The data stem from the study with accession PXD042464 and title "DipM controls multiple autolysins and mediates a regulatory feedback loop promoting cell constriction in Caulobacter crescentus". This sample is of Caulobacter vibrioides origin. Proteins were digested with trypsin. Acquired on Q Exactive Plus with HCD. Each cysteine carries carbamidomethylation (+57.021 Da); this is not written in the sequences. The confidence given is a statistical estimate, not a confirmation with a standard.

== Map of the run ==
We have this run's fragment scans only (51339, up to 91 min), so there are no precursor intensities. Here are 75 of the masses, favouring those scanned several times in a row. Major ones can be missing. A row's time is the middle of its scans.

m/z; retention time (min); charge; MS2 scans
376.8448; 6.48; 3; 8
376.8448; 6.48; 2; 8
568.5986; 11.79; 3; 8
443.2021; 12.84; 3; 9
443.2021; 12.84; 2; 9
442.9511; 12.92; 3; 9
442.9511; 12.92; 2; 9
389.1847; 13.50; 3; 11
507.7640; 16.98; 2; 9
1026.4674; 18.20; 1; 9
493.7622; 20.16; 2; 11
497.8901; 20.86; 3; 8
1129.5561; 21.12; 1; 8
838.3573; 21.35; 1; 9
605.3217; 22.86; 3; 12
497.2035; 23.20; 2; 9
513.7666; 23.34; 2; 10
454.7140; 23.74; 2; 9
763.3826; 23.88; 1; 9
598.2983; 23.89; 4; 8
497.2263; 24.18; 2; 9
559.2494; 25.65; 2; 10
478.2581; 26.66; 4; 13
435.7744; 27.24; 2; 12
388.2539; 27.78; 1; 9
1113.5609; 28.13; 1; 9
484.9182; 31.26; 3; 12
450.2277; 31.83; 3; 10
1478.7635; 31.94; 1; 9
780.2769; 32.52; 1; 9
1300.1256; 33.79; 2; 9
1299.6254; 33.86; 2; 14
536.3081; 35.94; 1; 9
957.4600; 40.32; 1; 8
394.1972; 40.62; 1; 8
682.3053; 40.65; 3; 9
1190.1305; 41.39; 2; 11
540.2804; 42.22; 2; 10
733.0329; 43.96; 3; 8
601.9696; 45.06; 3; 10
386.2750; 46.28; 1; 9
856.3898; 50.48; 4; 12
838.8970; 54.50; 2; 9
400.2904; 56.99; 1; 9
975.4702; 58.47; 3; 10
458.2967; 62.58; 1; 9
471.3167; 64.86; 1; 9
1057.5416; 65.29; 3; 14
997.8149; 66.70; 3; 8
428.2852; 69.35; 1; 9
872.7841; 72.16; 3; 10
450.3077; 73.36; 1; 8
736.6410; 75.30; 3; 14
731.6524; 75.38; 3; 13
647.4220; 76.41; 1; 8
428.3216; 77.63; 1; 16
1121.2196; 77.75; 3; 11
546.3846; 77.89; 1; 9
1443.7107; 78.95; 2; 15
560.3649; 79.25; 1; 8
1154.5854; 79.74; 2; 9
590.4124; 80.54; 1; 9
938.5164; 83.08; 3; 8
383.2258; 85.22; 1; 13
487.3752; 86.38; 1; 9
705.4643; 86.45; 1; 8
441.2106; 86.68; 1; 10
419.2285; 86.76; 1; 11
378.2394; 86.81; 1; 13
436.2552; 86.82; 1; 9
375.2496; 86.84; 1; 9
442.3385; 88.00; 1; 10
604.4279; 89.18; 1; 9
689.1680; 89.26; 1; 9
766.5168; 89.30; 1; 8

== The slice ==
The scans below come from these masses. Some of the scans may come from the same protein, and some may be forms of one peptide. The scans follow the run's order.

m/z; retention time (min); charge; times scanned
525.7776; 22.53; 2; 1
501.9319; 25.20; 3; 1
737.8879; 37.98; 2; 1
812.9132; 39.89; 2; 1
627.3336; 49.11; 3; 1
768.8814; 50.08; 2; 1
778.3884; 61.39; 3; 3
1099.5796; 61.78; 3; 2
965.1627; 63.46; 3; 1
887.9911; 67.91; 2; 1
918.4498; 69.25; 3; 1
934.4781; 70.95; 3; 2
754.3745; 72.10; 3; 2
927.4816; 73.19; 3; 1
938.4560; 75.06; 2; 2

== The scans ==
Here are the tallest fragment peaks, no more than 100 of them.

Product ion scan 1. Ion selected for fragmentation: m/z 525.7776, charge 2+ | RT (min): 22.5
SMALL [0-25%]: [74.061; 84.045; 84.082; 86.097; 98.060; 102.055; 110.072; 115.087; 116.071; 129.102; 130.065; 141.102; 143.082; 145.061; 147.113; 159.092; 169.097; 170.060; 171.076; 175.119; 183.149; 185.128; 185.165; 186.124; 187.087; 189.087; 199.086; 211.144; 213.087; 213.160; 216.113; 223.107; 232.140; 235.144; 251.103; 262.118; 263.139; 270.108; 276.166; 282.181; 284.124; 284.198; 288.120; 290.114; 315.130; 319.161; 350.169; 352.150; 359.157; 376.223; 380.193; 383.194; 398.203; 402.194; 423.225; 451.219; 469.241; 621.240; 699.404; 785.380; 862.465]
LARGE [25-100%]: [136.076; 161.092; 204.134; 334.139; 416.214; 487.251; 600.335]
Call: TSYVIAPDGK
Confidence: 99%
Peak labels:
a1: 74.06
imm K-NH3: 84.08
imm L/I: 86.10
y1-H2O: 129.10
imm Y: 136.08
internal AP-CO: 141.10
y1: 147.11
a2: 161.09
internal AP: 169.10
b2-H2O: 171.08
internal IA: 185.13
internal VI-CO: 185.17
y2-H2O: 186.12
b2: 189.09
y2: 204.13
internal PD: 213.09
internal VI: 213.16
internal SY-CO: 223.11
internal YV-CO: 235.14
internal SY: 251.10
internal YV: 263.14
internal PDG: 270.11
internal IAP: 282.18
internal APD: 284.12
internal VIA: 284.20
y3: 319.16
b3-H2O: 334.14
internal SYV: 350.17
b3: 352.15
internal YVI: 376.22
y4-H2O: 398.20
y4: 416.21
y8-NH3²⁺: 423.23
b4: 451.22
y5-H2O: 469.24
y5: 487.25
y6: 600.34
y7: 699.40
y8: 862.47

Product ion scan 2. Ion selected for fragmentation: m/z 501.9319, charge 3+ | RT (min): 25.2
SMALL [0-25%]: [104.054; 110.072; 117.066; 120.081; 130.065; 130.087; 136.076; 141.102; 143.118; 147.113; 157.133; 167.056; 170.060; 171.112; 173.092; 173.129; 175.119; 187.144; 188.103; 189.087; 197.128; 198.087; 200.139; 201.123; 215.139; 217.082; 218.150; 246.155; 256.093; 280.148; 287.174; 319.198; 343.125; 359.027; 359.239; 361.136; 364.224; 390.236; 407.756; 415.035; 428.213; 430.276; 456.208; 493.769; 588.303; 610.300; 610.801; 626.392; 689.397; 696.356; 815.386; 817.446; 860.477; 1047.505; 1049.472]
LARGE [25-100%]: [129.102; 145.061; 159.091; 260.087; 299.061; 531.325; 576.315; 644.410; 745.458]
Call: IGSAKDN[Deamidated]GAIWATAK
Confidence: 95%
Peak labels:
y1-H2O: 129.10
y1-NH3: 130.09
a2: 143.12
y1: 147.11
imm W: 159.09
b2: 171.11
y2-H2O: 200.14
y2-NH3: 201.12
y2: 218.15
y5-NH3²⁺: 280.15
y3: 319.20
y4: 390.24
y5: 576.32
y11²⁺: 588.30
y6: 689.40
b9: 815.39
y8: 817.45
y10: 1047.51

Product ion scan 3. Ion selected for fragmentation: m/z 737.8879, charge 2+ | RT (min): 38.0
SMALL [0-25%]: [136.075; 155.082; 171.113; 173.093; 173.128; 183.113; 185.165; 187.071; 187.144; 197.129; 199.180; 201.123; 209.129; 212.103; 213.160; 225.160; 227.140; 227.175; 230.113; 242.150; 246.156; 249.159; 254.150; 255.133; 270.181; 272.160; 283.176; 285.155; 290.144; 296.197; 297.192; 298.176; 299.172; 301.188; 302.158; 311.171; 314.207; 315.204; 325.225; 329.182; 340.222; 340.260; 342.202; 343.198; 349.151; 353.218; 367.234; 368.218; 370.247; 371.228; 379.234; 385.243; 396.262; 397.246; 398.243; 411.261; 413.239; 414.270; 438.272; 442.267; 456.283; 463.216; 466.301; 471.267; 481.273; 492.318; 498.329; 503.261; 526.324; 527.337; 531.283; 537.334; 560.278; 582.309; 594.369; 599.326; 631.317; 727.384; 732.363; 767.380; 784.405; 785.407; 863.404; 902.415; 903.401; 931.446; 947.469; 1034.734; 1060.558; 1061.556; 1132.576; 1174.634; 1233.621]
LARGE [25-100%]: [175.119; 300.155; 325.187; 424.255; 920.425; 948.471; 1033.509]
Call: LGATVIGMTAGNVDR
Confidence: 99%
Peak labels:
internal AT-H2O: 155.08
b2: 171.11
internal AT: 173.09
internal TV-CO: 173.13
y1: 175.12
internal TV-H2O: 183.11
internal VI-CO: 185.17
internal TV: 201.12
internal GAT-H2O: 212.10
internal VI: 213.16
internal GAT: 230.11
b3: 242.15
internal ATV-H2O: 254.15
internal VIG: 270.18
internal ATV: 272.16
y2: 290.14
internal TVI-H2O: 296.20
internal TVI: 314.21
a4: 315.20
b4-H2O: 325.19
internal GATV: 329.18
b4: 343.20
internal TVIG: 371.23
internal ATVI: 385.24
a5: 414.27
b5-H2O: 424.26
b5: 442.27
y4: 503.26
b6-H2O: 537.33
y5: 560.28
y6: 631.32
y7: 732.36
y8: 863.40
y9-H2O: 902.42
y9-NH3: 903.40
y9: 920.43
y10: 1033.51
y11: 1132.58
y12: 1233.62
Likely interfering peptide: ADILLYGQQGPAAR/2 at m/z 736.90, with b2 187.07, y2 246.16, b3 300.16, b4 413.24, y5 471.27, b5 526.32, y6 599.33, y7 727.38, y8 784.41, y9 947.47, y10 1060.56

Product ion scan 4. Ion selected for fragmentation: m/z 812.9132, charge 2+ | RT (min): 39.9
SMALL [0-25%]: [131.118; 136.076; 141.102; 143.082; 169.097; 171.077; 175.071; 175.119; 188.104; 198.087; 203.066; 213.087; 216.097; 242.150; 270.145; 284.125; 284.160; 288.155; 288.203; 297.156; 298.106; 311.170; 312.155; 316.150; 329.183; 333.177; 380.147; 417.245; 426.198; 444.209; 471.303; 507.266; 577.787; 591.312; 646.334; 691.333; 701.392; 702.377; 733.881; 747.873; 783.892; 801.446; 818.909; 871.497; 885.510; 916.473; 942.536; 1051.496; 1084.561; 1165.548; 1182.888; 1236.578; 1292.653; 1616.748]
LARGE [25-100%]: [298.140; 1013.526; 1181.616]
Call: DSLQPAPDVGVEELR
Confidence: 99%
Peak labels:
internal PA-CO: 141.10
internal PA: 169.10
a2: 175.07
y1: 175.12
b2: 203.07
internal PD: 213.09
internal LQ: 242.15
internal APD: 284.13
a3: 288.16
y2: 288.20
internal QPA: 297.16
b3-H2O: 298.14
internal PDV: 312.16
b3: 316.15
y3: 417.25
b4-H2O: 426.20
b4: 444.21
y9²⁺: 507.27
y11²⁺: 591.31
y12-H2O²⁺: 646.33
y6: 702.38
y7: 801.45
y8: 916.47
y9: 1013.53
y10: 1084.56
y11: 1181.62
y12-NH3: 1292.65
Likely interfering peptide: NTIVASAYDTYANGGMYGDPAKR/3 at m/z 812.38, with b2 216.10, b3 329.18, y4 471.30, y10 1051.50, y11 1165.55, y12 1236.58

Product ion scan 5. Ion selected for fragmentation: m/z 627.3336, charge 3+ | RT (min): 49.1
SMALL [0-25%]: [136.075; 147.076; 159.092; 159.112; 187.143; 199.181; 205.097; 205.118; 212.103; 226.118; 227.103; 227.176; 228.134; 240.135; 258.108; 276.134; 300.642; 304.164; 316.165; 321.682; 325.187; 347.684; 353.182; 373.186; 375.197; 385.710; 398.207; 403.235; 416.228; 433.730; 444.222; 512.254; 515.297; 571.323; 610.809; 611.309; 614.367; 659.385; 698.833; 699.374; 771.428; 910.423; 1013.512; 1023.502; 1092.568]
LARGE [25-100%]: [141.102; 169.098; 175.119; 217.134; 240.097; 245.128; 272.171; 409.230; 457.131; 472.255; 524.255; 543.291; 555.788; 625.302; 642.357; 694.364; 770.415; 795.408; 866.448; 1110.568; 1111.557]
Call: APAGFVVQPFATGLDHPR
Confidence: 98%
Peak labels:
a2: 141.10
b2: 169.10
y1: 175.12
internal GF: 205.10
y3²⁺: 205.12
internal PF-CO: 217.13
internal QP: 226.12
internal VQ: 228.13
b3: 240.14
internal PF: 245.13
y2: 272.17
internal AGF: 276.13
internal GFV: 304.16
internal PFA: 316.17
internal VQP: 325.19
y6²⁺: 347.68
internal QPF: 373.19
y7²⁺: 398.21
internal GFVV: 403.24
y3: 409.23
a5: 416.23
y8²⁺: 433.73
b5: 444.22
internal VQPF: 472.26
a6: 515.30
y4: 524.26
b6: 543.29
y10²⁺: 555.79
internal PAGFVV: 571.32
y11-H2O²⁺: 610.81
y11-NH3²⁺: 611.31
a7: 614.37
b7: 642.36
y6: 694.36
b8: 770.42
y7: 795.41
y8: 866.45
y9: 1013.51
y10-H2O: 1092.57
y10: 1110.57

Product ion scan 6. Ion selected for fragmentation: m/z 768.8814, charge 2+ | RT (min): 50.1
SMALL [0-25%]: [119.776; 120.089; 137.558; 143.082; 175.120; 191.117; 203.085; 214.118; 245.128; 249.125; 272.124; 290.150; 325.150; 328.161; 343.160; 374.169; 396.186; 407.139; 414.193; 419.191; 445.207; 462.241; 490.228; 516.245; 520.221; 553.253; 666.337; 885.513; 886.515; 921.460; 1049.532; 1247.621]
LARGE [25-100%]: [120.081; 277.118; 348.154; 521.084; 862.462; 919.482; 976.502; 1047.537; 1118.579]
Call: AAFEAAGGPVLAFCR
Confidence: 90%
Peak labels:
imm F: 120.08
b2: 143.08
y1: 175.12
internal FE-CO: 249.13
internal EAA: 272.12
internal FE: 277.12
b3: 290.15
internal AFE: 348.15
b4: 419.19
b5: 490.23
y4: 553.25
y5: 666.34
y7: 862.46
y8: 919.48
y9: 976.50
y10: 1047.54
y11: 1118.58
y12: 1247.62

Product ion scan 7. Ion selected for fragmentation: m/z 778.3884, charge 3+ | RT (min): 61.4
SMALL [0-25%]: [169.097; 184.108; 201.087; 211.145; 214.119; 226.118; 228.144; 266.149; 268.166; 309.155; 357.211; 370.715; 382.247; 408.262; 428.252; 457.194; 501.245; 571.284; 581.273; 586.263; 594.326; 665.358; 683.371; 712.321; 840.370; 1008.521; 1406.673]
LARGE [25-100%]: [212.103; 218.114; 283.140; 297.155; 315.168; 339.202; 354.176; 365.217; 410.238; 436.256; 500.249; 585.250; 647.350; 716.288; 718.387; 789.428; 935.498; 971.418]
Call: AAATLPSAPPMMQMPPAVAPNAAQ
Confidence: 90%
Peak labels:
y2-NH3: 201.09
b3: 214.12
y2: 218.11
internal APP: 266.15
internal PAV: 268.17
internal APN: 283.14
b4-H2O: 297.16
b4: 315.17
internal PAVA: 339.20
internal APNA: 354.18
internal PPAV: 365.22
b5-H2O: 410.24
b5: 428.25
internal PPAVA: 436.26
internal PPMM: 457.19
y5: 500.25
y6: 571.28
internal PSAPPM: 581.27
internal PPMMQ: 585.25
b7-H2O: 594.33
b8-H2O: 665.36
b8: 683.37
y10: 935.50
b11: 1008.52

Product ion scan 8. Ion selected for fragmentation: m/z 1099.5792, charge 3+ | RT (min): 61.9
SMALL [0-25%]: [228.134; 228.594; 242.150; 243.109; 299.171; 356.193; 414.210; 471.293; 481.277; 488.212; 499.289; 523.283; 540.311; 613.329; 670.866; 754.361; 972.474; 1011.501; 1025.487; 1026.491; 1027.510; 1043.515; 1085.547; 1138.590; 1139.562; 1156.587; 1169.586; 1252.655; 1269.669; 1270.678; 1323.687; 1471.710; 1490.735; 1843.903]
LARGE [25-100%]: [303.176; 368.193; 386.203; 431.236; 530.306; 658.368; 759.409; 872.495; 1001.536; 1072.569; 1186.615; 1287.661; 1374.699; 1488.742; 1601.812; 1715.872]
Call: ALNSINTNSGALIALQNLNSTNAELTQVQQR
Confidence: 99%
Peak labels:
internal LN: 228.13
internal LQ: 242.15
internal QN: 243.11
b3: 299.17
y2: 303.18
internal LQN: 356.19
b4-H2O: 368.19
b4: 386.20
y3-NH3: 414.21
y3: 431.24
a5: 471.29
b5-H2O: 481.28
b5: 499.29
y4: 530.31
b6: 613.33
y5: 658.37
y6: 759.41
y7: 872.50
b10: 972.47
y8: 1001.54
b11-H2O: 1025.49
b11-NH3: 1026.49
b11: 1043.52
y9: 1072.57
b12-H2O: 1138.59
b12-NH3: 1139.56
b12: 1156.59
y10-NH3: 1169.59
y10: 1186.62
b13-NH3: 1252.66
b13: 1269.67
b13 iso1: 1270.68
y11: 1287.66
b14-NH3: 1323.69
y12: 1374.70
y13-NH3: 1471.71
y13: 1488.74
y14: 1601.81
y15: 1715.87
y16: 1843.90

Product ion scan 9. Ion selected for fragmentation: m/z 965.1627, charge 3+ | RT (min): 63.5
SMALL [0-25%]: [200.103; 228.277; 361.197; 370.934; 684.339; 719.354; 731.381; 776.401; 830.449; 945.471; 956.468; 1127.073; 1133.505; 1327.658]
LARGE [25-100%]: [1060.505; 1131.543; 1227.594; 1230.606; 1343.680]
Call: AQGRPVGVTVDNDGALLVADDVGDVVWR
Confidence: 90%
Peak labels:
b2: 200.10
y2: 361.20
b15²⁺: 719.35
y6: 731.38
y7: 830.45
y8: 945.47
y9: 1060.51
y10: 1131.54
y11: 1230.61
y12: 1343.68

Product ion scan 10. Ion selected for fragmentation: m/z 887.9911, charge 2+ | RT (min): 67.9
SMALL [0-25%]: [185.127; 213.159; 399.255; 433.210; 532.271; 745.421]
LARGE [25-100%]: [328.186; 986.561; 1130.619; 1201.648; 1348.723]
Call: VIDVFAGSGALGLEALSR
Confidence: 90%
Peak labels:
internal AL: 185.13
b2: 213.16
b3: 328.19
internal DVFA: 433.21
y7: 745.42
y10: 986.56
y12: 1130.62
y13: 1201.65
y14: 1348.72

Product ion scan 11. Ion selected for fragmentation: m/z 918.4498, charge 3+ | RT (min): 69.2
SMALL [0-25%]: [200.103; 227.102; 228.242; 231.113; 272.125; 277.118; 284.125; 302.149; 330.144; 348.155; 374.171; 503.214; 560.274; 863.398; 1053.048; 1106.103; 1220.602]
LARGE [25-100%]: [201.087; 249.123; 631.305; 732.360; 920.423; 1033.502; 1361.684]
Relative to scan 3, the neutral mass is about 1278.57 Da heavier. Shared peaks include scan 3's y5, y6, y7, y8, y9 and y10.
Call: EFAEATPEFEKLGATVIGMTAGNVDR
Confidence: 90%
Peak labels:
internal AE: 201.09
internal PE: 227.10
a2: 249.12
y5-NH3²⁺: 272.13
b2: 277.12
b3-H2O: 330.14
b3: 348.16
internal PEF: 374.17
internal PEFE: 503.21
y5: 560.27
y6: 631.31
y7: 732.36
y8: 863.40
y9: 920.42
y10: 1033.50
y20²⁺: 1053.05
y14: 1361.68

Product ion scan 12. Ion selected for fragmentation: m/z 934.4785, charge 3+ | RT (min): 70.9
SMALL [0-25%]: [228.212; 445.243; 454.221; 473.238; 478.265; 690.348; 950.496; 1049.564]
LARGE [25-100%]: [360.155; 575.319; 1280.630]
Call: DATDLGPRPASAGAPFDIVFLDPPYAK
Confidence: 60%
Peak labels:
internal PFD: 360.16
internal PFDI: 473.24
y4: 478.27
y5: 575.32
y6: 690.35
y8: 950.50
y9: 1049.56
b14: 1280.63

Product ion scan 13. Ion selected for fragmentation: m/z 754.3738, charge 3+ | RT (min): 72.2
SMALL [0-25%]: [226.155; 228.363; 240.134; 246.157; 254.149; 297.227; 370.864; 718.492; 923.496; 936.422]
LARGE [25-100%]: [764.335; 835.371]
Call: GPVVLYFFPAAYTAGCTAEAR
Confidence: 90%
Peak labels:
a3: 226.16
internal PAA: 240.13
y2: 246.16
b3: 254.15
y7: 764.34
y8: 835.37
b8: 923.50
y9: 936.42

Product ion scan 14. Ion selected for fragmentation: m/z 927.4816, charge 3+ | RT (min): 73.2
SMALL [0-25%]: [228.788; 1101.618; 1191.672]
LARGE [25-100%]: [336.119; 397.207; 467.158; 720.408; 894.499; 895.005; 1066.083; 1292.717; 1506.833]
Call: YGDMIAVAGDPLADVTTLEKPVFVMK
Confidence: 90%
Peak labels:
b3: 336.12
internal DPLA: 397.21
b4: 467.16
y6: 720.41
y16²⁺: 894.50
y10: 1191.67
y11: 1292.72
y13: 1506.83

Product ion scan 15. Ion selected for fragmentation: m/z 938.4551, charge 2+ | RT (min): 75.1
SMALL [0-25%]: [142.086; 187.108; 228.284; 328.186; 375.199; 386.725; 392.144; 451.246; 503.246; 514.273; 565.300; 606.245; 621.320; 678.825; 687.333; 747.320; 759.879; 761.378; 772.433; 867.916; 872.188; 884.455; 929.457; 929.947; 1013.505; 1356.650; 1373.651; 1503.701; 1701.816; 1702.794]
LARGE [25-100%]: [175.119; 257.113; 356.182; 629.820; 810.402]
Call: [Acetyl]-VDVFDEVEEQLRAER
Confidence: 99%
Peak labels:
b1: 142.09
y1: 175.12
b2: 257.11
a3: 328.19
b3: 356.18
y3: 375.20
internal FDE: 392.14
y7²⁺: 451.25
b4: 503.25
y4-NH3: 514.27
y9²⁺: 565.30
y10²⁺: 629.82
y11-NH3²⁺: 678.83
y11²⁺: 687.33
b6: 747.32
y6: 772.43
y13²⁺: 810.40
y14²⁺: 867.92
y7-NH3: 884.46
parent-H2O²⁺: 929.46
parent-NH3²⁺: 929.95
y8-NH3: 1013.51
y11-NH3: 1356.65
y11: 1373.65
y12-NH3: 1503.70
b14: 1701.82

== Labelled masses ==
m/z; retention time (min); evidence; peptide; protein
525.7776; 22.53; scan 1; TSYVIAPDGK; thioredoxin-dependent peroxiredoxin (A0A0H3C7B2)
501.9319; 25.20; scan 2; IGSAKDN[Deamidated]GAIWATAK; fljM (or a close relative)
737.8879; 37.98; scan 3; LGATVIGMTAGNVDR; thioredoxin-dependent peroxiredoxin (A0A0H3C7B2)
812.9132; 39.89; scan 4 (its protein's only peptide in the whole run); DSLQPAPDVGVEELR; Chemotaxis protein cheW (A0A0H3C4M8) (rests on one peptide)
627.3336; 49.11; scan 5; APAGFVVQPFATGLDHPR; L-sorbosone dehydrogenase (A0A0H3C4N5)
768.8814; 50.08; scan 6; AAFEAAGGPVLAFCR; Phosphatase (A0A0H3C6T6)
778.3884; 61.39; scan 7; AAATLPSAPPMMQMPPAVAPNAAQ; Conserved hypothetical membrane protein (A0A0H3C8N5)
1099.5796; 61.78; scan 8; ALNSINTNSGALIALQNLNSTNAELTQVQQR; fljM (or a close relative)
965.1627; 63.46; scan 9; AQGRPVGVTVDNDGALLVADDVGDVVWR; L-sorbosone dehydrogenase (A0A0H3C4N5)
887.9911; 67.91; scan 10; VIDVFAGSGALGLEALSR; Methyltransferase (A0A0H3C429)
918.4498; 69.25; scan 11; EFAEATPEFEKLGATVIGMTAGNVDR; thioredoxin-dependent peroxiredoxin (A0A0H3C7B2)
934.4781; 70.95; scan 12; DATDLGPRPASAGAPFDIVFLDPPYAK (uncertain); Methyltransferase (A0A0H3C429), if the peptide is right
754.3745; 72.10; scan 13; GPVVLYFFPAAYTAGCTAEAR; thioredoxin-dependent peroxiredoxin (A0A0H3C7B2)
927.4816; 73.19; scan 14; YGDMIAVAGDPLADVTTLEKPVFVMK; L-lysine/L-arginine carboxypeptidase (A0A0H3CAM5)
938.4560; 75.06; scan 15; [Acetyl]-VDVFDEVEEQLRAER; Conserved hypothetical membrane protein (A0A0H3C8N5)

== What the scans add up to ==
- Scans 1, 3, 11 and 13: 4 peptides of thioredoxin-dependent peroxiredoxin (CCNA_01745, A0A0H3C7B2). These scans cover residues 54-100 and 140-149 of its 177 residues.
- Scans 2 and 8: 2 peptides of Flagellin FljM (fljM, O52529). These scans cover residues 2-32 and 39-53 of its 273 residues. Each could also come from a close relative.
- Scans 5 and 9: 2 peptides of L-sorbosone dehydrogenase (CCNA_00817, A0A0H3C4N5). These scans cover residues 67-84 and 410-437 of its 442 residues.
- Scans 7 and 15: 2 peptides of Conserved hypothetical membrane protein (CCNA_01724, A0A0H3C8N5). These scans cover residues 2-16 and 227-250 of its 250 residues.